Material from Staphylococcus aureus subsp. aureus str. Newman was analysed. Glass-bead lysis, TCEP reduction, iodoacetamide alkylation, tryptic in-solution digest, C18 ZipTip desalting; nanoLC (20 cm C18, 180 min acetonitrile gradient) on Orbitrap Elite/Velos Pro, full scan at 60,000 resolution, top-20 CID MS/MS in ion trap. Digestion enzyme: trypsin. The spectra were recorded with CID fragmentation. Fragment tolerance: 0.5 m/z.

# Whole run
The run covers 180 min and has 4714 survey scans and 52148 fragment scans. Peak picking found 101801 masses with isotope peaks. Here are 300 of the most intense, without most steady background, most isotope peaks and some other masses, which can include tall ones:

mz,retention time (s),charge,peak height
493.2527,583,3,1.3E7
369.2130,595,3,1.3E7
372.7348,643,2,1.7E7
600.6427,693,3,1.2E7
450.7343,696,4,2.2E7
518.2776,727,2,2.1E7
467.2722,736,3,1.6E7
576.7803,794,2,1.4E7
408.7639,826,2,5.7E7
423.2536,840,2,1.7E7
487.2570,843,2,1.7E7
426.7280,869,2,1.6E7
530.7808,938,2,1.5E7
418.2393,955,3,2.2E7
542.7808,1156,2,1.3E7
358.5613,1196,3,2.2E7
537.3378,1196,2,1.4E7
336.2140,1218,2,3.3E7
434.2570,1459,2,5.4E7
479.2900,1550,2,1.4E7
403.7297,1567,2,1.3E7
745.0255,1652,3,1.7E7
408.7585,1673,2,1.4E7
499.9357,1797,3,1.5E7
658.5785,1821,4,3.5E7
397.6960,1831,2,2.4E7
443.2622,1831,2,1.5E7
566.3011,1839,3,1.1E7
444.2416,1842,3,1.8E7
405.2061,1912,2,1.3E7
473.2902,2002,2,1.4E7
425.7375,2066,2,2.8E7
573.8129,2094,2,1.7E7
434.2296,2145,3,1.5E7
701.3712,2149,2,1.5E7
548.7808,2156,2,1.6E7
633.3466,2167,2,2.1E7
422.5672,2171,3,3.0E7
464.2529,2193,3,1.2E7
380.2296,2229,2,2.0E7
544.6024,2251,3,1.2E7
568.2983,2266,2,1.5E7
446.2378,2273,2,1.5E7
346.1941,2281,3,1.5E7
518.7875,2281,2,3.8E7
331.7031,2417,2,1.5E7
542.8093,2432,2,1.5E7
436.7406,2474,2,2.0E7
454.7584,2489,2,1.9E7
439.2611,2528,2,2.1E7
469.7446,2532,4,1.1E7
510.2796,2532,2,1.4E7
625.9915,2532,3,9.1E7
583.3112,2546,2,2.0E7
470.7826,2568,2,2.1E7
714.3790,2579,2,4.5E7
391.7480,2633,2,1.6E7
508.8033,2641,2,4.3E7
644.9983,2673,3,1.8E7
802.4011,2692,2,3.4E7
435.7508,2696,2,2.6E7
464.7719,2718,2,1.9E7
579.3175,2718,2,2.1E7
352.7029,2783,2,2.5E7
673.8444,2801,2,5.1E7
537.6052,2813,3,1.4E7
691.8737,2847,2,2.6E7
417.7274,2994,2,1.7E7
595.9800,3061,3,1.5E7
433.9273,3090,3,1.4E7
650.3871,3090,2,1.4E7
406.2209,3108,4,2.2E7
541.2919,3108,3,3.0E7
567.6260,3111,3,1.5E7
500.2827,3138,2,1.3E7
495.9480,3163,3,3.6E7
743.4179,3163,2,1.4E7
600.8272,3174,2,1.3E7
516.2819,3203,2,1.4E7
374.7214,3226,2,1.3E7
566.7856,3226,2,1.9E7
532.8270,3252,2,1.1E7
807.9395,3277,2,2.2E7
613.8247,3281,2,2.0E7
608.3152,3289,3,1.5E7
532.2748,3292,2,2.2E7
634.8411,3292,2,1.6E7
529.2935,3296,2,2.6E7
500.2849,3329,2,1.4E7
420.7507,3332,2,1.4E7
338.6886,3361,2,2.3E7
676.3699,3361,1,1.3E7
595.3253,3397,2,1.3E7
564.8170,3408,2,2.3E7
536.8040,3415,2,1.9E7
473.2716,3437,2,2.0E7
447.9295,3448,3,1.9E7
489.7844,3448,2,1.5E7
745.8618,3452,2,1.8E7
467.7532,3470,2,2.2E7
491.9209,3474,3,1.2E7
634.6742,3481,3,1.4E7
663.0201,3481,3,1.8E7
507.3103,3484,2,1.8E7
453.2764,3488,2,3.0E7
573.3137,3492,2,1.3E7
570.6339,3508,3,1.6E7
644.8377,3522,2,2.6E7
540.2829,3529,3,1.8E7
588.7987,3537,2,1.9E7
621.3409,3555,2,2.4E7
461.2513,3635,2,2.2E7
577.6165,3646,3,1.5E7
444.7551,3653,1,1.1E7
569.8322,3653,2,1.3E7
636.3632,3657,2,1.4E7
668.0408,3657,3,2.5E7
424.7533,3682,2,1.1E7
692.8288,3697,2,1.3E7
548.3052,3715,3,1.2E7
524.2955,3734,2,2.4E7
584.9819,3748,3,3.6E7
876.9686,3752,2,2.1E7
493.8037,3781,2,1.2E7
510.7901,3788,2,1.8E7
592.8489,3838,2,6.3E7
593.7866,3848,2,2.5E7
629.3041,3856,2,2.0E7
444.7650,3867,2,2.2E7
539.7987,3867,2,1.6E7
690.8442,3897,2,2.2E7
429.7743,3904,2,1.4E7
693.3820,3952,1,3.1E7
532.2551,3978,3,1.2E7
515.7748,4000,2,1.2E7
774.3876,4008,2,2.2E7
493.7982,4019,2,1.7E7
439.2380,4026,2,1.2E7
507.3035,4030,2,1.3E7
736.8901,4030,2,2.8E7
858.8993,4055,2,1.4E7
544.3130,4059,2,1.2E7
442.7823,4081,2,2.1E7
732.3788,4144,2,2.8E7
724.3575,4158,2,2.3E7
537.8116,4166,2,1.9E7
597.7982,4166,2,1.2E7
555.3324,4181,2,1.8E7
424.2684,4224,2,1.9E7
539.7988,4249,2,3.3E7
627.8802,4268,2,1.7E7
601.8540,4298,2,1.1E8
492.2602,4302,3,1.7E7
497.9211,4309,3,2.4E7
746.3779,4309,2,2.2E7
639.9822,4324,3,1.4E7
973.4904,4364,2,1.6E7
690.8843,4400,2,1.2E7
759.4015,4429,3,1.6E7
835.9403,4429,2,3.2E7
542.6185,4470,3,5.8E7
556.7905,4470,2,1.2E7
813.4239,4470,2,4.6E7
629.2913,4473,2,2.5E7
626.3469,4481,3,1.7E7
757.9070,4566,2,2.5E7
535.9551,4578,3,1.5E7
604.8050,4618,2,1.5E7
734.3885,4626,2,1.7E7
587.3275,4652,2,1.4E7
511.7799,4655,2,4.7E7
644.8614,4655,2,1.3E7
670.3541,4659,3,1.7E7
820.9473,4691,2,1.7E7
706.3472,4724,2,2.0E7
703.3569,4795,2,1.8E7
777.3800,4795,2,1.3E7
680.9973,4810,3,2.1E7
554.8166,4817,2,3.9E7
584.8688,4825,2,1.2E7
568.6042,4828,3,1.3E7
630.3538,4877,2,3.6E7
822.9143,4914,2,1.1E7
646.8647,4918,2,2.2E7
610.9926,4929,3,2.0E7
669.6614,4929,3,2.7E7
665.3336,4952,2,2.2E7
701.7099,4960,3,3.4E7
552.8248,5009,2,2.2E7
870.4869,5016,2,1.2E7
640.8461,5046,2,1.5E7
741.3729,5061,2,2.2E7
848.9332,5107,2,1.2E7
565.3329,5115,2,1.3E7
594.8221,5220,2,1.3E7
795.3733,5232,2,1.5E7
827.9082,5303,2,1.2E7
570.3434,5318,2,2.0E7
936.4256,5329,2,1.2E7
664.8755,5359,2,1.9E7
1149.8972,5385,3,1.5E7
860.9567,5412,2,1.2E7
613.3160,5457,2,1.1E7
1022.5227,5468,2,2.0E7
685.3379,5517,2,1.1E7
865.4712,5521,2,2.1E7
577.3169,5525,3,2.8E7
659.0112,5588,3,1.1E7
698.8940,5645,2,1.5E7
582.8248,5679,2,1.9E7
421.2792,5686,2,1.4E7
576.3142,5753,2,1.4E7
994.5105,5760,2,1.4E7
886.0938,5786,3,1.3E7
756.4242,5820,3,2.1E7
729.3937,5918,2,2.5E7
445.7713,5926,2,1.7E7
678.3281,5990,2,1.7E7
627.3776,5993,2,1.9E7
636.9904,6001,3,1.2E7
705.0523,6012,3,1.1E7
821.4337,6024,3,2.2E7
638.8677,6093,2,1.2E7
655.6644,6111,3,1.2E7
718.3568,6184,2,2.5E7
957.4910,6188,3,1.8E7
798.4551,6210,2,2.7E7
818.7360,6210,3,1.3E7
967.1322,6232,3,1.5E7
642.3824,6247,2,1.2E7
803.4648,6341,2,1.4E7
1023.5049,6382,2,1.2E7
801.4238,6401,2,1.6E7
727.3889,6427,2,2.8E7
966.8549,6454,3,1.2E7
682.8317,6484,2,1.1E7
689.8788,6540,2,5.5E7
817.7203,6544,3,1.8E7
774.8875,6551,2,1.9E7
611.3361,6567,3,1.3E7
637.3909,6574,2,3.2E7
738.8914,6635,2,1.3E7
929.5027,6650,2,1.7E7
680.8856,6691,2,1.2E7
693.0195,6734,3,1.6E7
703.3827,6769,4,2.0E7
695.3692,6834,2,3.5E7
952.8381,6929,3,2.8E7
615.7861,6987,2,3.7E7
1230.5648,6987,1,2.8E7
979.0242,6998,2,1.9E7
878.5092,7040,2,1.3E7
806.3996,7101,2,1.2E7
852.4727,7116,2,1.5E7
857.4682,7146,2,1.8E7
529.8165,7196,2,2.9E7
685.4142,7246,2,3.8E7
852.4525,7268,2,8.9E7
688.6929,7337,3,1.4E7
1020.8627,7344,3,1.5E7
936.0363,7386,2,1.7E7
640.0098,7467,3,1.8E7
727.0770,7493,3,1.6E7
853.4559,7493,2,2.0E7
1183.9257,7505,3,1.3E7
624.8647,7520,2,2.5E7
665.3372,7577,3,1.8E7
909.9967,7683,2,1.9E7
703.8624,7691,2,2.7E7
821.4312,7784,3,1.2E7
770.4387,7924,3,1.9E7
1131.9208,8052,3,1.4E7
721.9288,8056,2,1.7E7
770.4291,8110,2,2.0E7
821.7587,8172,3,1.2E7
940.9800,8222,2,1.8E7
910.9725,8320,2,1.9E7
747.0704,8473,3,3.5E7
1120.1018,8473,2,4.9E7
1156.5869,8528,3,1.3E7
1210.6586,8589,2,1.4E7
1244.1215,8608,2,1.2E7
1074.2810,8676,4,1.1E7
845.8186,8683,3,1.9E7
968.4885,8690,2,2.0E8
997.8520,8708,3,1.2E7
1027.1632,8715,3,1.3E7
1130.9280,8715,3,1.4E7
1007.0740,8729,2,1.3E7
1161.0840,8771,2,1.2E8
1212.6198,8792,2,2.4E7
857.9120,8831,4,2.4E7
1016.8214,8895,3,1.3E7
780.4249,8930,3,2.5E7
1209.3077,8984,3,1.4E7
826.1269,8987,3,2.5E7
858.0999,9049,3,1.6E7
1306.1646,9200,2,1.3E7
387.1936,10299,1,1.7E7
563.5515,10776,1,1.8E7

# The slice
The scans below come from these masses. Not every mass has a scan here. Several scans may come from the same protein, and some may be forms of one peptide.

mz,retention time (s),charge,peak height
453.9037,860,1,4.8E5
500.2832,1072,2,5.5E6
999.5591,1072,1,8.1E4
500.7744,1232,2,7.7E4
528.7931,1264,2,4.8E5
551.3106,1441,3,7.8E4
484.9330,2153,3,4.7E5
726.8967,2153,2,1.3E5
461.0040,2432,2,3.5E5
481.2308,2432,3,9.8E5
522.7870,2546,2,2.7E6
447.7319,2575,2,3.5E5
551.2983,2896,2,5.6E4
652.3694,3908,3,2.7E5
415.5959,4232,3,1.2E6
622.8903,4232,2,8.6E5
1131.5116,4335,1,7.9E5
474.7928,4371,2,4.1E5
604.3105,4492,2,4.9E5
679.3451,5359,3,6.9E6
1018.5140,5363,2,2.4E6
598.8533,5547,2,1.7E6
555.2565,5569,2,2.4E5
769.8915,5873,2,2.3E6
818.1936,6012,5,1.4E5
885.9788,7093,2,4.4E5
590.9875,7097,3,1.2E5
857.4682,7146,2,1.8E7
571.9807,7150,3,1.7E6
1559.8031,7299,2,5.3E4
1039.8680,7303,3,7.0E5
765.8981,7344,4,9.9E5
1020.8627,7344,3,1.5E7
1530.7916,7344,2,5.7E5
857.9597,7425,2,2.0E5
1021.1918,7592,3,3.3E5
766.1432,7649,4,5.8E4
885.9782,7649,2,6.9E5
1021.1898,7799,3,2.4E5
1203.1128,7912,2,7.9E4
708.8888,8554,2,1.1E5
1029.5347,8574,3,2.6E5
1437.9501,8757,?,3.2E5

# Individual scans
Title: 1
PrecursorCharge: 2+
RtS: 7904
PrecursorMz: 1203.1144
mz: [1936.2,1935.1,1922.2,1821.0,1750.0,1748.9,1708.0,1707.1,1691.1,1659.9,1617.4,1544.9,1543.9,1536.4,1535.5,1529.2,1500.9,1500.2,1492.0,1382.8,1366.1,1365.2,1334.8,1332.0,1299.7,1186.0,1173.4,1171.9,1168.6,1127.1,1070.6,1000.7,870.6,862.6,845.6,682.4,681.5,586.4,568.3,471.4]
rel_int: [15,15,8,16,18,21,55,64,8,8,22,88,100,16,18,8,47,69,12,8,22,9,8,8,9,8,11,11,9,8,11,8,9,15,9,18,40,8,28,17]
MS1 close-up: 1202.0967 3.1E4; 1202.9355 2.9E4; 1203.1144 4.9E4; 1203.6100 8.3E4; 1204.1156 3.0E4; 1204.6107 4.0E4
Best match: [Carbamidomethyl]-VAAADTIYPFTQAENVWLPNK (0.30)
Protein: Pyruvate dehydrogenase E1 component subunit beta (pdhB, P0A0A3), if the peptide is right
Peaks accounted for: 471.4 is y4 | 568.3 is b6-H2O | 586.4 is b6 | 681.5 is b7-H2O | 682.4 is b7-H2O isotope | 862.6 is b8 | 870.6 is y7 | 1070.6 is y9 | 1299.7 is y11 | 1543.9 is y13 | 1544.9 is y13 isotope | 1707.1 is y14 | 1708.0 is y14 isotope | 1748.9 is b16 | 1750.0 is b16 isotope | 1935.1 is b17 | 1936.2 is b17 isotope

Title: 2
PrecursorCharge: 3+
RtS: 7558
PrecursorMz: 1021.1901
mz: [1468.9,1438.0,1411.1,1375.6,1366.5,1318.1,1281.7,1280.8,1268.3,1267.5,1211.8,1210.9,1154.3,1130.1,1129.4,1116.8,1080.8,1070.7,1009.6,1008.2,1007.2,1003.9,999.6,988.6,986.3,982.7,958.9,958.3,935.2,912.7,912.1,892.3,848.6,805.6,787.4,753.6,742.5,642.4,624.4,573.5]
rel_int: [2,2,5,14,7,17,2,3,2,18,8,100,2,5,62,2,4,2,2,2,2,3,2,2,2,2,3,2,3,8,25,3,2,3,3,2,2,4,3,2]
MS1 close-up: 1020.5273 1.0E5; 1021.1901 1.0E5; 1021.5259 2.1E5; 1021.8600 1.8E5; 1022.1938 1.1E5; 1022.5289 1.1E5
Best match: VAAADTIYPFTQAEN[Deamidated]VWLPNKNDIIEK (0.55) or VAAADTIYPFTQ[Deamidated]AENVWLPNKNDIIEK (0.20) or VAAADTIYPFTQAENVWLPN[Deamidated]KNDIIEK (0.05) or VAAADTIYPFTQAENVWLPNKN[Deamidated]DIIEK (0.05)
Too few site-determining ions to place the modification firmly.
Protein: Pyruvate dehydrogenase E1 component subunit beta (pdhB, P0A0A3)
Fragments explained for the first candidate: 624.4 is b7-H2O | 642.4 is b7 | 787.4 is b8-H2O | 805.6 is b8 | 1080.8 is y18++ | 1129.4 is y19++ | 1210.9 is y20++ | 1267.5 is y21++ | 1280.8 is b23++ | 1318.1 is y22++ | 1375.6 is y23++ | 1411.1 is y24++

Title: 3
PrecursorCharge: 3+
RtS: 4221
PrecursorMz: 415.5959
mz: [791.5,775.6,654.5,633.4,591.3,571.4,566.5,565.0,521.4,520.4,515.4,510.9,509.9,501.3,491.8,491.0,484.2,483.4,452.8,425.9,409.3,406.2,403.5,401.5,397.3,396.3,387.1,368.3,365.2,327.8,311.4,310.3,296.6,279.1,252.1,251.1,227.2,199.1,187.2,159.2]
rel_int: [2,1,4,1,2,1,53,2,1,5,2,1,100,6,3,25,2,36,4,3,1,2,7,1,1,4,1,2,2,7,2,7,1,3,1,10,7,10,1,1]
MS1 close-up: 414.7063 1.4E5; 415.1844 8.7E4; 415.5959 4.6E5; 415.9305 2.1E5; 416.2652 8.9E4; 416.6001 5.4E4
Best match: ILNIHPSLLPK (0.99)
Protein: Phosphoribosylglycinamide formyltransferase (purN, A0A0H3KC25)
Peaks accounted for: 199.1 is a2 | 279.1 is y5++ | 327.8 is y6++ | 396.3 is y7++ | 452.8 is y8++ | 509.9 is y9++ | 566.5 is y10++ | 654.5 is y6

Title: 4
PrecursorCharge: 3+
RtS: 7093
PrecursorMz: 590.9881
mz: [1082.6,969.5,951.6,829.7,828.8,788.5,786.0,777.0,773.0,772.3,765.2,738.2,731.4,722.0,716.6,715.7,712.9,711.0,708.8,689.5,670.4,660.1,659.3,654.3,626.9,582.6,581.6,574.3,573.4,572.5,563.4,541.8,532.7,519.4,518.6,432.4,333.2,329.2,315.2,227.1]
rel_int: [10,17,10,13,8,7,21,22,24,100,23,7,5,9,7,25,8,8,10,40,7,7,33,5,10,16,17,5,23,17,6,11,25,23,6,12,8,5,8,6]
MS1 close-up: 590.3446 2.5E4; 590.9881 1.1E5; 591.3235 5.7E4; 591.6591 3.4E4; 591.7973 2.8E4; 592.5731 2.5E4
Best match: TVQPIDVDTIVASVE[Carbamidomethyl]K (0.60) or TVQPIDVDTIVASVEK[Carbamidomethyl] (0.15)
Too few site-determining ions to place the modification firmly.
Protein: Pyruvate dehydrogenase E1 component subunit beta (pdhB, P0A0A3), if the peptide is right
Fragments explained for the first candidate: 315.2 is y2-H2O | 329.2 is b3 | 333.2 is y2 | 432.4 is y3 | 519.4 is y4 | 541.8 is b10++ | 572.5 is y5-H2O | 573.4 is y5-NH3 | 574.3 is y5-NH3 isotope | 626.9 is b12++ | 654.3 is b6 | 670.4 is b13++ | 689.5 is y6 | 711.0 is b14-H2O++ | 712.9 is y13-H2O++ | 722.0 is y13++ | 777.0 is y14-H2O++ | 786.0 is y14++ | 951.6 is b9-H2O | 969.5 is b9 | 1082.6 is b10

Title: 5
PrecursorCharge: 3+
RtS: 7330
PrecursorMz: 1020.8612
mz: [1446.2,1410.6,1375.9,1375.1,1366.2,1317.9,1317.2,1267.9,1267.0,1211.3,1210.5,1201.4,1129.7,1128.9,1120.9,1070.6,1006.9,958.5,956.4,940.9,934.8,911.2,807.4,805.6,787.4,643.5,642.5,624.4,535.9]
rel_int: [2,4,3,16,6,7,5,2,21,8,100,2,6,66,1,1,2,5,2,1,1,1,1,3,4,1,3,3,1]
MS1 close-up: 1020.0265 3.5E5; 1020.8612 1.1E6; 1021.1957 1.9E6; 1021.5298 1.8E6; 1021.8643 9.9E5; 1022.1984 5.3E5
Best match: VAAADTIYPFTQAENVWLPNKNDIIEK (0.90)
Protein: Pyruvate dehydrogenase E1 component subunit beta (pdhB, P0A0A3)
Peaks accounted for: 624.4 is b7-H2O | 642.5 is b7 | 643.5 is b7 isotope | 787.4 is b8-H2O | 805.6 is b8 | 1006.9 is y17++ | 1070.6 is y9 | 1128.9 is y19++ | 1201.4 is y20-H2O++ | 1210.5 is y20++ | 1267.0 is y21++ | 1317.2 is y22++ | 1375.1 is y23++ | 1410.6 is y24++

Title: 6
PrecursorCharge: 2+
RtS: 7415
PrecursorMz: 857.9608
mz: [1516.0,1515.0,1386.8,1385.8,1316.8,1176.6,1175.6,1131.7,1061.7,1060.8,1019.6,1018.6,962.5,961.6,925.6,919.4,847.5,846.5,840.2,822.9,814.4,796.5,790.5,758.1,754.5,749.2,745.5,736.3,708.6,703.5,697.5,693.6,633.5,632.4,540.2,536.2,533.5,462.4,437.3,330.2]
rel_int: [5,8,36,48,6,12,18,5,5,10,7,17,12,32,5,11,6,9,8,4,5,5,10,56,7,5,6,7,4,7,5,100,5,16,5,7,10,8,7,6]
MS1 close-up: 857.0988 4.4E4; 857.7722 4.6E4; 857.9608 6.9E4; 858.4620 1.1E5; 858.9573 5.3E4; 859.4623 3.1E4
Best match: TVQ[Deamidated]PIDVDTIVASVEK (0.98)
Protein: Pyruvate dehydrogenase E1 component subunit beta (pdhB, P0A0A3)
Peaks accounted for: 330.2 is b3 | 462.4 is y4 | 533.5 is y5 | 540.2 is b5 | 632.4 is y6 | 633.5 is y6 isotope | 693.6 is y13++ | 736.3 is b7-H2O | 745.5 is y7 | 749.2 is y14-H2O++ | 754.5 is b7 | 758.1 is y14++ | 846.5 is y8 | 847.5 is y8 isotope | 961.6 is y9 | 962.5 is y9 isotope | 1060.8 is y10 | 1061.7 is y10 isotope | 1175.6 is y11 | 1176.6 is y11 isotope | 1385.8 is y13 | 1386.8 is y13 isotope | 1515.0 is y14 | 1516.0 is y14 isotope

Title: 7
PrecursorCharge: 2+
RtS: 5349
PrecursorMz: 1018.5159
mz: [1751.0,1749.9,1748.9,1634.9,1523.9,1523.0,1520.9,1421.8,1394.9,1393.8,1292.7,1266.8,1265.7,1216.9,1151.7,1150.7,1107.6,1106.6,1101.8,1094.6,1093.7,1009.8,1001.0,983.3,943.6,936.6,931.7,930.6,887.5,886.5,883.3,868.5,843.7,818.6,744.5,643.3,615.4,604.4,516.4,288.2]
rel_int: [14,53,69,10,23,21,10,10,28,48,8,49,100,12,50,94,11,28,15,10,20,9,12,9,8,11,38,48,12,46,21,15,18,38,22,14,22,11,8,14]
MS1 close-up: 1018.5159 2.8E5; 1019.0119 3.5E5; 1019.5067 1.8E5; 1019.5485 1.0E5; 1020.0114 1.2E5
Best match: AAEELEKDGYSVEVIDLR (0.99)
Protein: Pyruvate dehydrogenase E1 component subunit beta (pdhB, P0A0A3)
Peaks accounted for: 288.2 is y2 | 516.4 is y4 | 615.4 is y5 or a6 | 643.3 is b6 | 744.5 is y6 | 818.6 is y14++ | 843.7 is y7 | 868.5 is b8-H2O | 883.3 is y15++ | 886.5 is b8 | 887.5 is b8 isotope | 930.6 is y8 | 943.6 is b9 | 983.3 is y17++ | 1009.8 is precursor-H2O++ | 1093.7 is y9 | 1094.6 is y9 isotope | 1106.6 is b10 | 1107.6 is b10 isotope | 1150.7 is y10 | 1151.7 is y10 isotope | 1265.7 is y11 | 1266.8 is y11 isotope | 1292.7 is b12 | 1393.8 is y12 | 1394.9 is y12 isotope | 1421.8 is b13 | 1520.9 is b14 | 1523.0 is y13 | 1523.9 is y13 isotope | 1748.9 is b16 | 1749.9 is b16 isotope

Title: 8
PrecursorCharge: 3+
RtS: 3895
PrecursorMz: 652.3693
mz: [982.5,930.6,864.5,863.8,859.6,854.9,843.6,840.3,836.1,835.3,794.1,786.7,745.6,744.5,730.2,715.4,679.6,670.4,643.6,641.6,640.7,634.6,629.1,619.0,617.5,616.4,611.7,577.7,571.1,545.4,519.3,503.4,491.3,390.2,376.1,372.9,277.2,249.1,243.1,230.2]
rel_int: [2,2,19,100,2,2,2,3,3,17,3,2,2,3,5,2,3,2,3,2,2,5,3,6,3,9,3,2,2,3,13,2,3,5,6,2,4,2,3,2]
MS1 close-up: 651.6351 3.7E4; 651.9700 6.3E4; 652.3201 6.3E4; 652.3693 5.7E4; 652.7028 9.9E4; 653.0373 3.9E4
Best match: TKGPITGEQIADKLNLTR (0.99)
Protein: Transcriptional regulator (EIG94_07310, A0AB74E781)
Peaks accounted for: 230.2 is b2 | 249.1 is b5++ | 503.4 is y4 | 616.4 is y5 | 617.5 is y5 isotope | 679.6 is y12++ | 730.2 is y13++ | 744.5 is y6 | 745.6 is y6 isotope | 835.3 is y15++ | 859.6 is y7 | 863.8 is y16++ | 930.6 is y8

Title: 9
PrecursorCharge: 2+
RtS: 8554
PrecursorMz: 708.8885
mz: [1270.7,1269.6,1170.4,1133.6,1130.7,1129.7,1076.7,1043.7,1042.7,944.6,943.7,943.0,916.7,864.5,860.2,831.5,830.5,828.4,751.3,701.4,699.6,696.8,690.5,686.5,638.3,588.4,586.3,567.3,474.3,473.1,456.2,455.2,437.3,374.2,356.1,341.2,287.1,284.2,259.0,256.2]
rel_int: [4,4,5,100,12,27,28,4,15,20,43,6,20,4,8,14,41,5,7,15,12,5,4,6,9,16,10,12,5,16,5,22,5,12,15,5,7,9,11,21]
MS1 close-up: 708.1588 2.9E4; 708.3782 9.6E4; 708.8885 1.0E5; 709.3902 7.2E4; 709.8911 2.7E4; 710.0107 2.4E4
Best match: [Carbamidomethyl]-LIGPDLLASFEGK (0.60)
Protein: Phosphoribosylglycinamide formyltransferase (purN, A0A0H3KC25), if the peptide is right
Peaks accounted for: 256.2 is a2 | 284.2 is b2 | 341.2 is b3 | 567.3 is y5 | 638.3 is y6 | 751.3 is y7 | 864.5 is y8 | 1076.7 is y10 | 1133.6 is y11 | 1270.7 is b12

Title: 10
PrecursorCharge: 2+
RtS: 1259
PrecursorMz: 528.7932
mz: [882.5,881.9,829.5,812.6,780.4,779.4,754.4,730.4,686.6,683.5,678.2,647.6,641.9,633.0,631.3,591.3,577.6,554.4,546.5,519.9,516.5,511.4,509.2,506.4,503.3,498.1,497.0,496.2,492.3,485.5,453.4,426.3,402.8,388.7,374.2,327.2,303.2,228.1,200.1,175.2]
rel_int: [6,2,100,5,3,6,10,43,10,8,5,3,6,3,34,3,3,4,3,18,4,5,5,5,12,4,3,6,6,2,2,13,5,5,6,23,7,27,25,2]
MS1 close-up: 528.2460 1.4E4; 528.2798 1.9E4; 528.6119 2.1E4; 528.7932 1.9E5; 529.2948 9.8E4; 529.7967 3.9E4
Best match: [Carbamidomethyl]-AVVVQEAQR (0.70)
Protein: Pyruvate dehydrogenase E1 component subunit beta (pdhB, P0A0A3), if the peptide is right
Peaks accounted for: 175.2 is y1 | 200.1 is a2 | 228.1 is b2 | 303.2 is y2 | 327.2 is b3 | 374.2 is y3 | 426.3 is b4 | 503.3 is y4 | 519.9 is precursor-H2O++ | 554.4 is b5 | 631.3 is y5 | 683.5 is b6 | 730.4 is y6 | 754.4 is b7 | 829.5 is y7 | 882.5 is b8

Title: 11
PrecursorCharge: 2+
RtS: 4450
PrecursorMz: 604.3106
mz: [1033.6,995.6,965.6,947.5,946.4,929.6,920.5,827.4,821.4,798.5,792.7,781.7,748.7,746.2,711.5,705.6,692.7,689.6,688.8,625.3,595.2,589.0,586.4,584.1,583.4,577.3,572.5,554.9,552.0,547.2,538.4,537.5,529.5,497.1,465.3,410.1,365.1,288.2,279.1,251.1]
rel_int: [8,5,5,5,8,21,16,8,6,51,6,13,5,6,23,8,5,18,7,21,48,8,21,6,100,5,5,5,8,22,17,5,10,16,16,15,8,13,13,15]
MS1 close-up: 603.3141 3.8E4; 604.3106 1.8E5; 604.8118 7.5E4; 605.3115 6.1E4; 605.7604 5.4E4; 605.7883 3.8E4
Best match: DYMSQPVVLR (0.99)
Protein: Transcriptional regulator (EIG94_07310, A0AB74E781)
Peaks accounted for: 251.1 is a2 | 279.1 is b2 | 288.2 is y2 | 410.1 is b3 | 465.3 is y8++ | 497.1 is b4 | 547.2 is y9++ | 583.4 is y5 | 595.2 is precursor-H2O++ | 625.3 is b5 | 711.5 is y6 | 798.5 is y7 | 821.4 is b7 | 920.5 is b8 | 929.6 is y8 | 1033.6 is b9

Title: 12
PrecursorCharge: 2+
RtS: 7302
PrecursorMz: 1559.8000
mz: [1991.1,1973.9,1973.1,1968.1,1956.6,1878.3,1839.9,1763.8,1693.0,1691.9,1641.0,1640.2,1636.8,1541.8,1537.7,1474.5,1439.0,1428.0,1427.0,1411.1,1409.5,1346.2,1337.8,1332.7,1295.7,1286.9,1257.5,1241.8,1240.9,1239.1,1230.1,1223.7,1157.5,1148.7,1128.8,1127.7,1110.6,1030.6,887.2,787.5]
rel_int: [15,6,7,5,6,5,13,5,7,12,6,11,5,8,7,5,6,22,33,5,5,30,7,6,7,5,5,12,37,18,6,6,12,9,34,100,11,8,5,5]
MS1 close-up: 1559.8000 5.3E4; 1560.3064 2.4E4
Best match: VAAADTIYPFTQAENVWLPNK[Carboxymethyl]NDIIEK (0.30)
Protein: Pyruvate dehydrogenase E1 component subunit beta (pdhB, P0A0A3), if the peptide is right
Peaks accounted for: 787.5 is b8-H2O | 1110.6 is y9-H2O | 1148.7 is y19-H2O++ | 1157.5 is y19++ | 1223.7 is y10-H2O | 1239.1 is y20++ | 1241.8 is y10 | 1286.9 is y21-H2O++ | 1295.7 is y21++ | 1332.7 is b13-NH3 | 1346.2 is y22++ | 1691.9 is b16 | 1693.0 is b16 isotope | 1973.1 is b18-H2O | 1973.9 is b18-H2O isotope | 1991.1 is b18

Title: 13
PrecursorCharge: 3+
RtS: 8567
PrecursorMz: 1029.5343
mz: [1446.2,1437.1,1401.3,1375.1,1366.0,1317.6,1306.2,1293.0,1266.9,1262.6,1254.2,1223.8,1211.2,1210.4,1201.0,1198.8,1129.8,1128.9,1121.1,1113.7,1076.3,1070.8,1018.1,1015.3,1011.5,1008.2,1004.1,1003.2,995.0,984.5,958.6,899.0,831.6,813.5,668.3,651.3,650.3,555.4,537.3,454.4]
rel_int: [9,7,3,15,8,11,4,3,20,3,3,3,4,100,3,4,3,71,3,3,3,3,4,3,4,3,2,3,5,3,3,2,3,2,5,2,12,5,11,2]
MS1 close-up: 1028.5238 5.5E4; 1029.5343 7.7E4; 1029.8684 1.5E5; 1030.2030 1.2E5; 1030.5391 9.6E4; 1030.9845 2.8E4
Best match: [Delta:H(2)C(2)]-VAAADTIYPFTQAENVWLPNKNDIIEK (0.35)
Protein: Pyruvate dehydrogenase E1 component subunit beta (pdhB, P0A0A3), if the peptide is right
Peaks accounted for: 454.4 is b5 | 537.3 is b6-H2O | 555.4 is b6 | 650.3 is b7-H2O | 651.3 is b7-H2O isotope | 668.3 is b7 | 813.5 is b8-H2O | 831.6 is b8 | 1070.8 is y9 | 1128.9 is y19++ | 1210.4 is y20++ | 1266.9 is y21++ | 1317.6 is y22++ | 1375.1 is y23++ | 1401.3 is y24-H2O++ | 1446.2 is y25++

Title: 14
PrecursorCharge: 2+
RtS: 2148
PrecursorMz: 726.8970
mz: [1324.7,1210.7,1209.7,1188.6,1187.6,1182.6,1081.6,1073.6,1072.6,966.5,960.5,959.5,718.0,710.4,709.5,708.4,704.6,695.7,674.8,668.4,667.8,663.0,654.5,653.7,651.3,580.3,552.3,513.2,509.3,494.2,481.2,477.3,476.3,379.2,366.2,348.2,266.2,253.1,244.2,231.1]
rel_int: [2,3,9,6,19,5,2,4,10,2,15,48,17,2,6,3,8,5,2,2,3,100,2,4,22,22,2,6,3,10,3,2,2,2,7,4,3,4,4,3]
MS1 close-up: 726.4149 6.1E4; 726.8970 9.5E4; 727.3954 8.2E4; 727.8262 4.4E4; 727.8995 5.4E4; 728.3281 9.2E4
Best match: KHDIPVYINEPK (0.99)
Protein: Phosphoribosylglycinamide formyltransferase (purN, A0A0H3KC25)
Peaks accounted for: 244.2 is y2 | 266.2 is b2 | 476.3 is b4-H2O | 494.2 is b4 | 663.0 is y11++ | 718.0 is precursor-H2O++ | 959.5 is y8 | 960.5 is y8 isotope | 966.5 is b8 | 1072.6 is y9 | 1073.6 is y9 isotope | 1187.6 is y10 | 1188.6 is y10 isotope | 1209.7 is b10 | 1210.7 is b10 isotope | 1324.7 is y11

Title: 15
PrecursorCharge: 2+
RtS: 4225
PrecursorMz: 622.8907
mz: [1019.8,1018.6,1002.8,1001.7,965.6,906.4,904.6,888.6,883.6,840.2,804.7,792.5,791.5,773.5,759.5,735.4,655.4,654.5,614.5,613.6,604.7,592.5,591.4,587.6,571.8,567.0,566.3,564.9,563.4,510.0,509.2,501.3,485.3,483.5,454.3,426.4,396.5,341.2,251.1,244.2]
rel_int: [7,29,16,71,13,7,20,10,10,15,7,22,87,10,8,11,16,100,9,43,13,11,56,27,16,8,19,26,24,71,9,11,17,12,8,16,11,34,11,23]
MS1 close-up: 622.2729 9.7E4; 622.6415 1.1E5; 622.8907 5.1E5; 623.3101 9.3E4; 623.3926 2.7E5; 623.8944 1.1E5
The same neutral mass as scan 3, in a different charge state and at about the same time. Shared peaks include that scan's y6, y7++ and y9++.
Best match: ILNIHPSLLPK (0.99)
Protein: Phosphoribosylglycinamide formyltransferase (purN, A0A0H3KC25)
Peaks accounted for: 244.2 is y2 | 341.2 is b3 | 396.5 is y7++ | 426.4 is a4 | 454.3 is b4 | 510.0 is y9++ | 563.4 is a5 | 591.4 is b5 | 592.5 is b5 isotope | 613.6 is precursor-H2O++ | 654.5 is y6 | 655.4 is y6 isotope | 773.5 is y7-H2O | 791.5 is y7 | 792.5 is y7 isotope | 888.6 is b8 | 904.6 is y8 | 1001.7 is b9 | 1002.8 is b9 isotope | 1018.6 is y9 | 1019.8 is y9 isotope

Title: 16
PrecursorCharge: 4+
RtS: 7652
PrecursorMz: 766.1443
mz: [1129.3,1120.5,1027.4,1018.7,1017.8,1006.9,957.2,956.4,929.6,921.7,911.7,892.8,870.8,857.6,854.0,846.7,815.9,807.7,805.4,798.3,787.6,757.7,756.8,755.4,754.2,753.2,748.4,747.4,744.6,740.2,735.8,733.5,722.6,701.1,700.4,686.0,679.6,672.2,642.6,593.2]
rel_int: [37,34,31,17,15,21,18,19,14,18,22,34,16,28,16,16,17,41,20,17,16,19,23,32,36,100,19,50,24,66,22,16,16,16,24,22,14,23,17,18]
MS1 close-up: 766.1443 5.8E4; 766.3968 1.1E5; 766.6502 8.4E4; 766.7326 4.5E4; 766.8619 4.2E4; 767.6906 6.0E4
Best match: VAAADTIYPFTQAENVWLPNKN[Deamidated]DIIEK (0.35) or VAAADTIYPFTQAENVWLPN[Deamidated]KNDIIEK (0.35) or VAAADTIYPFTQAEN[Deamidated]VWLPNKNDIIEK (0.05)
Too few site-determining ions to place the modification firmly.
Protein: Pyruvate dehydrogenase E1 component subunit beta (pdhB, P0A0A3), if the peptide is right
Fragments explained for the first candidate: 686.0 is y11++ | 740.2 is b14++ | 753.2 is y19+++ | 805.4 is b8 | 807.7 is y20+++ | 846.7 is b16++ | 892.8 is y15++ | 956.4 is y16++ or y8-H2O | 1006.9 is y17++ | 1129.3 is y19++

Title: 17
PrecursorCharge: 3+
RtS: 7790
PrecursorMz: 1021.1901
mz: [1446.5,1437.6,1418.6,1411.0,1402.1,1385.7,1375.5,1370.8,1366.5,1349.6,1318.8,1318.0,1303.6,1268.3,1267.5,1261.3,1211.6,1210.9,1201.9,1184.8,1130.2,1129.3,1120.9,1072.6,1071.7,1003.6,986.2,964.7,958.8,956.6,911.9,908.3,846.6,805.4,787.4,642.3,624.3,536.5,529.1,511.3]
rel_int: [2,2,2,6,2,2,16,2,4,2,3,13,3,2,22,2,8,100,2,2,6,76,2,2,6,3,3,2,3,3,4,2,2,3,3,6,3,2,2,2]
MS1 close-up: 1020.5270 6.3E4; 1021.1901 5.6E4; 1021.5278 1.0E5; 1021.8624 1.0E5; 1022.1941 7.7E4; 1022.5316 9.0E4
Best match: VAAADTIYPFTQAENVWLPNKN[Deamidated]DIIEK (0.45) or VAAADTIYPFTQAENVWLPN[Deamidated]KNDIIEK (0.40)
Too few site-determining ions to place the modification firmly.
Protein: Pyruvate dehydrogenase E1 component subunit beta (pdhB, P0A0A3)
Fragments explained for the first candidate: 624.3 is b7-H2O | 642.3 is b7 | 787.4 is b8-H2O | 805.4 is b8 | 1129.3 is y19++ | 1210.9 is y20++ | 1267.5 is y21++ | 1318.0 is y22++ | 1349.6 is b13 | 1370.8 is y11 | 1375.5 is y23++ | 1446.5 is y25++

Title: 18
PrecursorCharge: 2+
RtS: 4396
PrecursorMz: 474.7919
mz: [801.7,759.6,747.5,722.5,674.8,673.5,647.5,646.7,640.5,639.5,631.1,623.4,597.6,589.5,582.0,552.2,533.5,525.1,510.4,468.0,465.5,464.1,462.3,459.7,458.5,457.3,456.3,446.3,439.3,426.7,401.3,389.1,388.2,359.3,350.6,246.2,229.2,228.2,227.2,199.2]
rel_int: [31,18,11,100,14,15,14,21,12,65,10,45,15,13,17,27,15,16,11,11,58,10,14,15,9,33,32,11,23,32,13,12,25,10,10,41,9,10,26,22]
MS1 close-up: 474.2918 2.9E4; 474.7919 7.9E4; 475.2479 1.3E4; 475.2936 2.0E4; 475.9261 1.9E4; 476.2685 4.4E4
Best match: LLVALYKE (0.99)
Protein: Transcriptional regulator (EIG94_07310, A0AB74E781)
Peaks accounted for: 199.2 is a2 | 227.2 is b2 | 439.3 is y3 | 465.5 is precursor-H2O++ | 510.4 is b5 | 552.2 is y4 | 623.4 is y5 | 673.5 is b6 | 722.5 is y6 | 801.7 is b7

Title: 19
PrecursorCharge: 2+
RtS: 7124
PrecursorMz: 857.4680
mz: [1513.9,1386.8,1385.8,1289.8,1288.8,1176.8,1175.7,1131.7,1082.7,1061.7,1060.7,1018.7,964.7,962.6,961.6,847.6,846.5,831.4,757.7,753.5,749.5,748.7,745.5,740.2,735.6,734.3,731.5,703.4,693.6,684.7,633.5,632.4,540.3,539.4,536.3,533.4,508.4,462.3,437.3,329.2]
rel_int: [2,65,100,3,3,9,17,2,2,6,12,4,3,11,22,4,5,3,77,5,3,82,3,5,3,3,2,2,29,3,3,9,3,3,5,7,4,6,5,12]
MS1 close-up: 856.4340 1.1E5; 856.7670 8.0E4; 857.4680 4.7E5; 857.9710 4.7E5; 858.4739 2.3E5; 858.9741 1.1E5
Relative to scan 6, this peptide measures about 0.99 Da lighter. Recurring here: that scan's y7, y8, y9, y10, y11, y13, y13++ and y14++.
Best match: TVQPIDVDTIVASVEK (0.99)
Protein: Pyruvate dehydrogenase E1 component subunit beta (pdhB, P0A0A3)
Peaks accounted for: 329.2 is b3 | 462.3 is y4 | 533.4 is y5 | 539.4 is b5 | 632.4 is y6 | 633.5 is y6 isotope | 693.6 is y13++ | 745.5 is y7 | 748.7 is y14-H2O++ | 753.5 is b7 | 757.7 is y14++ | 846.5 is y8 | 961.6 is y9 | 962.6 is y9 isotope | 1060.7 is y10 | 1061.7 is y10 isotope | 1082.7 is b10 | 1175.7 is y11 | 1176.8 is y11 isotope | 1288.8 is y12 | 1385.8 is y13 | 1386.8 is y13 isotope | 1513.9 is y14

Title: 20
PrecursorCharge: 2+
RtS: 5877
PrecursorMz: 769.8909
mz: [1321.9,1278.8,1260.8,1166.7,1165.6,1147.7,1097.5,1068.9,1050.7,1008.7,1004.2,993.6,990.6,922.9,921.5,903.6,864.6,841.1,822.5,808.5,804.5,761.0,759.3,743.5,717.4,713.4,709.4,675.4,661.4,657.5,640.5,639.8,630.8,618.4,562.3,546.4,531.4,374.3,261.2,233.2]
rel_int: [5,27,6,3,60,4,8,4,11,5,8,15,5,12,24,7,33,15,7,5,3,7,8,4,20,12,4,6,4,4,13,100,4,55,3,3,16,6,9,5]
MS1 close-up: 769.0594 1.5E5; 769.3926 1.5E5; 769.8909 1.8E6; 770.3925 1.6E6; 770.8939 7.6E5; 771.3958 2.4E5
Best match: ATSGATGEEFEALKK (0.60)
Protein: lysostaphin (yqbO, A0AB74Q5N2), if the peptide is right
Peaks accounted for: 546.4 is b7 | 640.5 is y12++ | 657.5 is b8-H2O | 675.4 is b8 | 717.4 is y6-H2O | 761.0 is precursor-H2O++ | 804.5 is b9 | 864.6 is y7 | 993.6 is y8 | 1050.7 is y9

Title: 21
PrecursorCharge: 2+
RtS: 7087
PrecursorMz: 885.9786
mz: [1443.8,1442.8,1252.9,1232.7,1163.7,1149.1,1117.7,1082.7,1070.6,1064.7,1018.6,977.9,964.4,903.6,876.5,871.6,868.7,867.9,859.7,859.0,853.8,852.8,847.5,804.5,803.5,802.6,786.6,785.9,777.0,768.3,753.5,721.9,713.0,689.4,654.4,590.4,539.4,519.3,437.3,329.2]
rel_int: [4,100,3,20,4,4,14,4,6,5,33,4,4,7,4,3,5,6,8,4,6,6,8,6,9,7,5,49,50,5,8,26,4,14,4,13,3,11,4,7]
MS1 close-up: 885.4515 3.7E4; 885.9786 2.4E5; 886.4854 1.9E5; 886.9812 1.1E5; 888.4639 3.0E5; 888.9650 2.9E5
Against scan 19, the neutral mass is about 57.02 Da heavier. Shared peaks include that scan's b3, b5, b7 and b10. Moved by the same mass: that scan's y4 to 519.3, y5 to 590.4, y6 to 689.4, y7 to 802.6, y8 to 903.6.
Best match: TVQPIDVDTIVASVE[Carbamidomethyl]K (0.55) or TVQPIDVDTIVASVEK[Carbamidomethyl] (0.15)
Too few site-determining ions to place the modification firmly.
Protein: Pyruvate dehydrogenase E1 component subunit beta (pdhB, P0A0A3), if the peptide is right
Fragments explained for the first candidate: 329.2 is b3 | 519.3 is y4 | 539.4 is b5 | 590.4 is y5 | 654.4 is b6 | 689.4 is y6 | 713.0 is y13-H2O++ | 721.9 is y13++ | 753.5 is b7 | 777.0 is y14-H2O++ | 785.9 is y14++ | 802.6 is y7 | 903.6 is y8 | 1018.6 is y9 | 1064.7 is b10-H2O | 1082.7 is b10 | 1117.7 is y10 | 1163.7 is b11-H2O | 1232.7 is y11 | 1252.9 is b12 | 1442.8 is y13 | 1443.8 is y13 isotope

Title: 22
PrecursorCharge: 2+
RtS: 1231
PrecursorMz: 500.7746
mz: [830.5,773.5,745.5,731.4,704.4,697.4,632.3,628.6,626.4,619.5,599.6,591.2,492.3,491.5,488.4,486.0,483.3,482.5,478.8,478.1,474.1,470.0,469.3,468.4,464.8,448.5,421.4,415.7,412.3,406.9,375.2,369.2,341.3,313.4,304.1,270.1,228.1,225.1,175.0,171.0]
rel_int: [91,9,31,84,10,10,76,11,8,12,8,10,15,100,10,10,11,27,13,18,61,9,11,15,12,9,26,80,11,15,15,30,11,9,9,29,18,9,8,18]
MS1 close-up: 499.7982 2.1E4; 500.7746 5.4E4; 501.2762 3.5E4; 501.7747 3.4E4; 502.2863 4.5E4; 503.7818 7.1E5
Best match: AVVVQEAQ[Deamidated]R (0.99)
Protein: Pyruvate dehydrogenase E1 component subunit beta (pdhB, P0A0A3)
Peaks accounted for: 171.0 is b2 | 175.0 is y1 | 270.1 is b3 | 304.1 is y2 | 341.3 is a4 | 369.2 is b4 | 375.2 is y3 | 415.7 is y7++ | 491.5 is precursor-H2O++ | 626.4 is b6 | 632.3 is y5 | 697.4 is b7 | 731.4 is y6 | 830.5 is y7

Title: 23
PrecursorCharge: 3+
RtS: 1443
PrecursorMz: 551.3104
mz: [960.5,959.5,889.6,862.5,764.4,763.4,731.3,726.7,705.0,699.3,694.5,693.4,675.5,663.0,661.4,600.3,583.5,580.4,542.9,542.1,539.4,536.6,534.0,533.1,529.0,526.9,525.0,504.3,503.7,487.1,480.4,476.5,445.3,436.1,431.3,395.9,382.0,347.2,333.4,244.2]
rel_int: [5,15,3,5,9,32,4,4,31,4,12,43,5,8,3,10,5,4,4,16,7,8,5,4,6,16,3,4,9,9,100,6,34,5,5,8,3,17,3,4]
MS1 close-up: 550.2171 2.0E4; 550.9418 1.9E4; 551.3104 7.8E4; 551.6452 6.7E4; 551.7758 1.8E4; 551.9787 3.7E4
Against scan 14, this peptide measures about 199.13 Da heavier. Shared peaks include scan 14's y8 and y11++. Shifted by that mass: scan 14's b4 to 693.4 (b6 here).
Best match: AKKHDIPVYINEPK (0.99)
Protein: Phosphoribosylglycinamide formyltransferase (purN, A0A0H3KC25)
Peaks accounted for: 347.2 is b6++ | 395.9 is b7++ | 445.3 is b8++ | 480.4 is y8++ | 487.1 is y4 | 526.9 is b9++ | 536.6 is y9++ | 580.4 is b5 | 583.5 is b10++ | 600.3 is y5 | 663.0 is y11++ | 675.5 is b6-H2O | 693.4 is b6 | 694.5 is b6 isotope | 705.0 is b12++ | 763.4 is y6 | 764.4 is y6 isotope | 862.5 is y7 | 889.6 is b8 | 959.5 is y8 | 960.5 is y8 isotope

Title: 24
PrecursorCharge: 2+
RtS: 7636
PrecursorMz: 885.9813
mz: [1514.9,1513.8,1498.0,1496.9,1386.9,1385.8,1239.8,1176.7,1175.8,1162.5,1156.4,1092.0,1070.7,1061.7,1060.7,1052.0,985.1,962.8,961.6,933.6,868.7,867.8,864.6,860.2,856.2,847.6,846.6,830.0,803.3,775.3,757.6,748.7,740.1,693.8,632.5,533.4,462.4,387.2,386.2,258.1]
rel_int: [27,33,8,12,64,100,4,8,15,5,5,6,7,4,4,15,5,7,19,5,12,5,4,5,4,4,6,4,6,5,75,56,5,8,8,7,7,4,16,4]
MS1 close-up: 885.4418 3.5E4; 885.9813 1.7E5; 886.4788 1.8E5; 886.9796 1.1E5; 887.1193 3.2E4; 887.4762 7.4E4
Compared with scan 19, the neutral mass is about 57.03 Da heavier. Recurring here: that scan's y6, y8, y9, y10, y11, y13, y14 and y14++. Moved by the same mass: that scan's b3 to 386.2.
Best match: [Carbamidomethyl]-TVQPIDVDTIVASVEK (0.70)
Protein: Pyruvate dehydrogenase E1 component subunit beta (pdhB, P0A0A3), if the peptide is right
Peaks accounted for: 386.2 is b3 | 387.2 is b3 isotope | 462.4 is y4 | 533.4 is y5 | 632.5 is y6 | 748.7 is y14-H2O++ | 757.6 is y14++ | 846.6 is y8 | 961.6 is y9 | 962.8 is y9 isotope | 1060.7 is y10 | 1175.8 is y11 | 1176.7 is y11 isotope | 1385.8 is y13 | 1386.9 is y13 isotope | 1496.9 is y14-NH3 | 1498.0 is y14-NH3 isotope | 1513.8 is y14 | 1514.9 is y14 isotope

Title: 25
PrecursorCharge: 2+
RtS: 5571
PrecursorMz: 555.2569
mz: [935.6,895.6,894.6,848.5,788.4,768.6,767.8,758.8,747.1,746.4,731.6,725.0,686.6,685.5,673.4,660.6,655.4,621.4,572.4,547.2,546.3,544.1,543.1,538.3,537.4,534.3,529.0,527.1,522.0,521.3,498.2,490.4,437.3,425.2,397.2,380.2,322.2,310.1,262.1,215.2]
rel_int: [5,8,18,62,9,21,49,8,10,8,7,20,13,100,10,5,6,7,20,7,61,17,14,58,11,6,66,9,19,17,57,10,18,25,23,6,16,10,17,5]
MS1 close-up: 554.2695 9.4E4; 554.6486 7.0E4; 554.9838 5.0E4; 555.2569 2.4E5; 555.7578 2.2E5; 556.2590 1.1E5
Best match: GGFYFTDFR (0.99)
Protein: Lactonase drp35 (drp35, Q9S0S3)
Peaks accounted for: 262.1 is b3 | 322.2 is y2 | 397.2 is a4 | 425.2 is b4 | 437.3 is y3 | 498.2 is y7++ | 521.3 is y4-NH3 | 527.1 is y8++ | 538.3 is y4 | 546.3 is precursor-H2O++ | 572.4 is b5 | 655.4 is b6-H2O | 673.4 is b6 | 685.5 is y5 | 686.6 is y5 isotope | 788.4 is b7 | 848.5 is y6 | 935.6 is b8

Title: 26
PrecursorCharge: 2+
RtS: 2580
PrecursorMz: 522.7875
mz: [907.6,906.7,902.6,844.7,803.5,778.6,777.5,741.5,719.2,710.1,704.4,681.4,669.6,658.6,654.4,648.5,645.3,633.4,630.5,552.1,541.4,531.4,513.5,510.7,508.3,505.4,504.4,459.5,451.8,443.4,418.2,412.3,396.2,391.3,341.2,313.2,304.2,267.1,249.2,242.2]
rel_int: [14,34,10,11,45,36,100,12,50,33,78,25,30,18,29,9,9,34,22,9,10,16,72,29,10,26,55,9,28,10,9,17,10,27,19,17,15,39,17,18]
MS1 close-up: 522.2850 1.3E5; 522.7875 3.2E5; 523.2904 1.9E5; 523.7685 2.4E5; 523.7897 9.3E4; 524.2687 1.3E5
Best match: AAVVAELSER (0.99)
Protein: Pyruvate dehydrogenase E1 component subunit beta (pdhB, P0A0A3)
Peaks accounted for: 242.2 is b3 | 304.2 is y2 | 313.2 is a4 | 341.2 is b4 | 391.3 is y3 | 412.3 is b5 | 451.8 is y8++ | 504.4 is y4 | 513.5 is precursor-H2O++ | 541.4 is b6 | 633.4 is y5 | 654.4 is b7 | 704.4 is y6 | 741.5 is b8 | 803.5 is y7 | 902.6 is y8

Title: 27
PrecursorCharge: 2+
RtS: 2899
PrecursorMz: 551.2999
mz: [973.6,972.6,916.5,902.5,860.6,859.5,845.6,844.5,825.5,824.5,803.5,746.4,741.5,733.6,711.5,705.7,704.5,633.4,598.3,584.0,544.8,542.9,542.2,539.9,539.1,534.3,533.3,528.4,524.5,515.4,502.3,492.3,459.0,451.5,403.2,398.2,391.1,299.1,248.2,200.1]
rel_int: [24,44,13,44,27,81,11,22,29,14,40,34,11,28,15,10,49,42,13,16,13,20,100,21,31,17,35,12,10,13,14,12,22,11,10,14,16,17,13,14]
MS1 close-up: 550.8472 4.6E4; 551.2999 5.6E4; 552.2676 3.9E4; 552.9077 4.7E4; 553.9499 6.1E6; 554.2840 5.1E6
Against scan 26, this peptide measures about 57.02 Da heavier. Shared peaks include scan 26's y3, y5, y6, y7 and y8. Shifted by that mass: scan 26's b3 to 299.1 (b4 here), b4 to 398.2 (b5 here), b6 to 598.3 (b7 here), b7 to 711.5 (b8 here).
Best match: GAAVVAELSER (0.99)
Protein: Pyruvate dehydrogenase E1 component subunit beta (pdhB, P0A0A3)
Peaks accounted for: 200.1 is b3 | 299.1 is b4 | 391.1 is y3 | 398.2 is b5 | 542.2 is precursor-H2O++ | 598.3 is b7 | 633.4 is y5 | 704.5 is y6 | 711.5 is b8 | 803.5 is y7 | 902.5 is y8

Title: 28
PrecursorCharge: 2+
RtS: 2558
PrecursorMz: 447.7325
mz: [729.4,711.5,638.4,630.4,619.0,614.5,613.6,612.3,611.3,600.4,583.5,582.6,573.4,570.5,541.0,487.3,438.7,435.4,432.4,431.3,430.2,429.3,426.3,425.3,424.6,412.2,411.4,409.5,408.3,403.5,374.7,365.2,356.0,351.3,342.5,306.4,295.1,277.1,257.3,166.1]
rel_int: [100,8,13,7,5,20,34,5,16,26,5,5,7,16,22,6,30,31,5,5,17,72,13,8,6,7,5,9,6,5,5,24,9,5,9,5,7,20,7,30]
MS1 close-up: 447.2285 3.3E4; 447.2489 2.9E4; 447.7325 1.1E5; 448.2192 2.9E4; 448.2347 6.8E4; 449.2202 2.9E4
Best match: AK[Carbamidomethyl]ETLEF (0.35) or [Carbamidomethyl]-AKETLEF (0.20)
Too few site-determining ions to place the modification firmly.
Protein: Pyruvate dehydrogenase E1 component subunit beta (pdhB, P0A0A3), if the peptide is right
Fragments explained for the first candidate: 166.1 is y1 | 257.3 is b2 | 277.1 is y2-H2O | 295.1 is y2 | 365.2 is b6++ | 408.3 is y3 | 412.2 is y6++ | 438.7 is precursor-H2O++ | 487.3 is b4 | 600.4 is b5 | 638.4 is y5 | 711.5 is b6-H2O | 729.4 is b6

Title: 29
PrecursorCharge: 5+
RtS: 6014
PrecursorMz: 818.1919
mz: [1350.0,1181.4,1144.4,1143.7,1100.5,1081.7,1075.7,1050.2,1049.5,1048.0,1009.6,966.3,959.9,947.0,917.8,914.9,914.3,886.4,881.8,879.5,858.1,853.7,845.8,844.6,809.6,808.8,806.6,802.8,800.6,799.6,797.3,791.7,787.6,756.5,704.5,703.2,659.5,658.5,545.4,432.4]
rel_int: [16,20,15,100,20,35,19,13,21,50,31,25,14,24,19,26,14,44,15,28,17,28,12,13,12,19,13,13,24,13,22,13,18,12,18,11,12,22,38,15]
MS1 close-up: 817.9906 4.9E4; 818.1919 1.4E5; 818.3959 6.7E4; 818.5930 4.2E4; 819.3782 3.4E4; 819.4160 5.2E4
Best match: YKGIDAIGQAYHSGDTITGSTVHYVDSGMDTGEIIEQR selected as M+2 (0.90)
Protein: Phosphoribosylglycinamide formyltransferase (purN, A0A0H3KC25)
Peaks accounted for: 432.4 is y3 | 545.4 is y4 | 658.5 is y5 | 659.5 is y5 isotope | 703.2 is b13++ | 787.6 is y6 | 800.6 is b8-H2O | 844.6 is y7 | 879.5 is b25+++ | 917.8 is b26+++ or y26-H2O+++ | 1009.6 is b29+++ or b20-H2O++ | 1100.5 is b32+++

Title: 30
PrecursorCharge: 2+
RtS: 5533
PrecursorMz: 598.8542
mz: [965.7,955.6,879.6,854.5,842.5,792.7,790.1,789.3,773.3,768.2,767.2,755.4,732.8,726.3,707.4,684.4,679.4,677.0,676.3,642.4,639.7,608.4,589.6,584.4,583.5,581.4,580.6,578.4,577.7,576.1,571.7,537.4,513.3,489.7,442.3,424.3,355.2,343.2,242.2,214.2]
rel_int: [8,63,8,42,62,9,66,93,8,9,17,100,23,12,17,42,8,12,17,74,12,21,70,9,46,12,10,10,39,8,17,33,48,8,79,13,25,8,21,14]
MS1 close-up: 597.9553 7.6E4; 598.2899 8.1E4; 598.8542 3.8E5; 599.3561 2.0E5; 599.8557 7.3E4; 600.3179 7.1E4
Best match: [Carbamidomethyl]-AILSLEAPIGR (0.60)
Protein: Pyruvate dehydrogenase E1 component subunit beta (pdhB, P0A0A3), if the peptide is right
Peaks accounted for: 214.2 is a2 or y2-H2O | 242.2 is b2 | 355.2 is b3 | 424.3 is b4-H2O or y4-H2O | 442.3 is y4 or b4 | 513.3 is y5 | 537.4 is b5-H2O | 589.6 is precursor-H2O++ | 642.4 is y6 | 684.4 is b6 | 755.4 is y7 or b7 | 842.5 is y8 | 955.6 is y9 | 965.7 is b9

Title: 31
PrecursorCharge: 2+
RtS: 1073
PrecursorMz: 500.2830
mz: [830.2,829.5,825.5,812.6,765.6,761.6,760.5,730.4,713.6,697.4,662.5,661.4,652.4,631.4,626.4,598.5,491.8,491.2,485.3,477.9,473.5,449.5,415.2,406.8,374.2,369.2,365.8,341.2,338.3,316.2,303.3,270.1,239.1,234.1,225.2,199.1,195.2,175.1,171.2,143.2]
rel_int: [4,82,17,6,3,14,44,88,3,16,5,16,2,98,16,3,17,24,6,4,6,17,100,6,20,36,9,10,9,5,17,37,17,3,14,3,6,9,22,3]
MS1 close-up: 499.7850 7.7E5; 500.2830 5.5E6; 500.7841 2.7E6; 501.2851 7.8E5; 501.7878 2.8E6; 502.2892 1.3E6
Relative to scan 22, this peptide measures about 0.98 Da lighter. The peaks in common include that scan's b2, b3, b4, b6, b7, y1 and y7++.
Best match: AVVVQEAQR (0.99)
Protein: Pyruvate dehydrogenase E1 component subunit beta (pdhB, P0A0A3)
Peaks accounted for: 143.2 is a2 | 171.2 is b2 | 175.1 is y1 | 270.1 is b3 | 303.3 is y2 | 316.2 is y5++ | 365.8 is y6++ | 369.2 is b4 | 374.2 is y3 | 415.2 is y7++ | 485.3 is y4-H2O | 491.2 is precursor-H2O++ | 626.4 is b6 | 631.4 is y5 | 697.4 is b7 | 730.4 is y6 | 812.6 is y7-NH3 | 825.5 is b8 | 829.5 is y7

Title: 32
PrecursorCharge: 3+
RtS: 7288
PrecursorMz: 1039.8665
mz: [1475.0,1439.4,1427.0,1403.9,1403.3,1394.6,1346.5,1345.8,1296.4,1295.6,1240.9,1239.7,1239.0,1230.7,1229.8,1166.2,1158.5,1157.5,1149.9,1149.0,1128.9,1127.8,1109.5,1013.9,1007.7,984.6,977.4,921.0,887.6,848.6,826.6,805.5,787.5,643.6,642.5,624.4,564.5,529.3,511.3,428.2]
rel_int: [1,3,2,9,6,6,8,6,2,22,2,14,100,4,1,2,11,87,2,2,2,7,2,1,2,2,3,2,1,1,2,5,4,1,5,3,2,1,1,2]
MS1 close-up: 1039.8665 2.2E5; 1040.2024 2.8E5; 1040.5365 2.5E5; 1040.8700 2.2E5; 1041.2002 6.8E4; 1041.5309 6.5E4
Best match: VAAADTIYPFTQAENVWLPNK[Carbamidomethyl]NDIIEK (0.20) or VAAADTIYPFTQAENVWLPNKND[Carbamidomethyl]IIEK (0.10) or VAAADTIYPFTQAENVWLPNKNDIIE[Carbamidomethyl]K (0.05)
Too few site-determining ions to place the modification firmly.
Protein: Pyruvate dehydrogenase E1 component subunit beta (pdhB, P0A0A3), if the peptide is right
Fragments explained for the first candidate: 624.4 is b7-H2O | 642.5 is b7 | 643.6 is b7 isotope | 787.5 is b8-H2O | 805.5 is b8 | 1127.8 is y9 | 1128.9 is y9 isotope | 1157.5 is y19++ | 1239.0 is y20++ | 1295.6 is y21++ | 1345.8 is y22++ | 1403.3 is y23++ | 1427.0 is y11

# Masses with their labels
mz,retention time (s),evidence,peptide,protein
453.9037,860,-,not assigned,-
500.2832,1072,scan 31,AVVVQEAQR,pdhB
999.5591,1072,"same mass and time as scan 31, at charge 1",AVVVQEAQR,pdhB
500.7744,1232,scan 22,AVVVQEAQ[Deamidated]R,pdhB
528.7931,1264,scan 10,[Carbamidomethyl]-AVVVQEAQR (uncertain),"pdhB, if the peptide is right"
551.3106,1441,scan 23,AKKHDIPVYINEPK,purN
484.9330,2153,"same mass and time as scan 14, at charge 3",KHDIPVYINEPK,purN
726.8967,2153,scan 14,KHDIPVYINEPK,purN
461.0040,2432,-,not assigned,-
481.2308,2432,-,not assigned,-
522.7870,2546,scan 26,AAVVAELSER,pdhB
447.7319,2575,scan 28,AK[Carbamidomethyl]ETLEF (only a guess),"pdhB, if the peptide is right"
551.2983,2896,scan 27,GAAVVAELSER,pdhB
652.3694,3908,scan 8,TKGPITGEQIADKLNLTR,Transcriptional regulator (A0AB74E781)
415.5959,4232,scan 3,ILNIHPSLLPK,purN
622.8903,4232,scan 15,ILNIHPSLLPK,purN
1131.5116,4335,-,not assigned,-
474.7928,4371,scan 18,LLVALYKE,Transcriptional regulator (A0AB74E781)
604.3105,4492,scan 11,DYMSQPVVLR,Transcriptional regulator (A0AB74E781)
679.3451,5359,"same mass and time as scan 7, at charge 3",AAEELEKDGYSVEVIDLR,pdhB
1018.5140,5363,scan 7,AAEELEKDGYSVEVIDLR,pdhB
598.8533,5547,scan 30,[Carbamidomethyl]-AILSLEAPIGR (uncertain),"pdhB, if the peptide is right"
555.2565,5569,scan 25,GGFYFTDFR,drp35
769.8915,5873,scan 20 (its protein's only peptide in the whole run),ATSGATGEEFEALKK (uncertain),"yqbO, if the peptide is right (rests on one peptide)"
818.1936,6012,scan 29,YKGIDAIGQAYHSGDTITGSTVHYVDSGMDTGEIIEQR selected as M+2,purN
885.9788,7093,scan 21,TVQPIDVDTIVASVE[Carbamidomethyl]K (uncertain),"pdhB, if the peptide is right"
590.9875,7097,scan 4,TVQPIDVDTIVASVE[Carbamidomethyl]K (uncertain),"pdhB, if the peptide is right"
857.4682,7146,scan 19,TVQPIDVDTIVASVEK,pdhB
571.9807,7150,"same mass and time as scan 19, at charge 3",TVQPIDVDTIVASVEK,pdhB
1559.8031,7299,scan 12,VAAADTIYPFTQAENVWLPNK[Carboxymethyl]NDIIEK (only a guess),"pdhB, if the peptide is right"
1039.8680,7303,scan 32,VAAADTIYPFTQAENVWLPNK[Carbamidomethyl]NDIIEK (only a guess),"pdhB, if the peptide is right"
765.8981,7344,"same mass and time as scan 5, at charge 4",VAAADTIYPFTQAENVWLPNKNDIIEK,pdhB
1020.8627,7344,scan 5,VAAADTIYPFTQAENVWLPNKNDIIEK,pdhB
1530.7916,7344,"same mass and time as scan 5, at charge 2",VAAADTIYPFTQAENVWLPNKNDIIEK,pdhB
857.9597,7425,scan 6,TVQ[Deamidated]PIDVDTIVASVEK,pdhB
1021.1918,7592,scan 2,VAAADTIYPFTQAEN[Deamidated]VWLPNKNDIIEK (site uncertain),pdhB
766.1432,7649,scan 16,VAAADTIYPFTQAENVWLPNKN[Deamidated]DIIEK (only a guess),"pdhB, if the peptide is right"
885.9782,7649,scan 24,[Carbamidomethyl]-TVQPIDVDTIVASVEK (uncertain),"pdhB, if the peptide is right"
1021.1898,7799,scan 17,VAAADTIYPFTQAENVWLPNKN[Deamidated]DIIEK (site uncertain),pdhB
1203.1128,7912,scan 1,[Carbamidomethyl]-VAAADTIYPFTQAENVWLPNK (only a guess),"pdhB, if the peptide is right"
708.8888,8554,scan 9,[Carbamidomethyl]-LIGPDLLASFEGK (uncertain),"purN, if the peptide is right"
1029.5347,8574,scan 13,[Delta:H(2)C(2)]-VAAADTIYPFTQAENVWLPNKNDIIEK (only a guess),"pdhB, if the peptide is right"
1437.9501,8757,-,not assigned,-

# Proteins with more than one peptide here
- Scans 2, 5, 6, 7, 17, 19, 22, 26, 27 and 31: 6 peptides of Pyruvate dehydrogenase E1 component subunit beta (pdhB, P0A0A3). These scans cover residues 220-253, 257-265, 270-280 and 292-318 of its 325 residues. Scans 1, 4, 10, 12, 13, 16, 21, 24, 28, 30 and 32 may belong here too.
- Scans 3, 14, 15, 23 and 29: 4 peptides of Phosphoribosylglycinamide formyltransferase (purN, A0A0H3KC25). These scans cover residues 48-61 and 106-154 of its 188 residues. Scan 9 may belong here too.
- Scans 8, 11 and 18: 3 peptides of Transcriptional regulator (EIG94_07310, A0AB74E781). These scans cover residues 16-33, 79-88 and 200-207 of its 207 residues.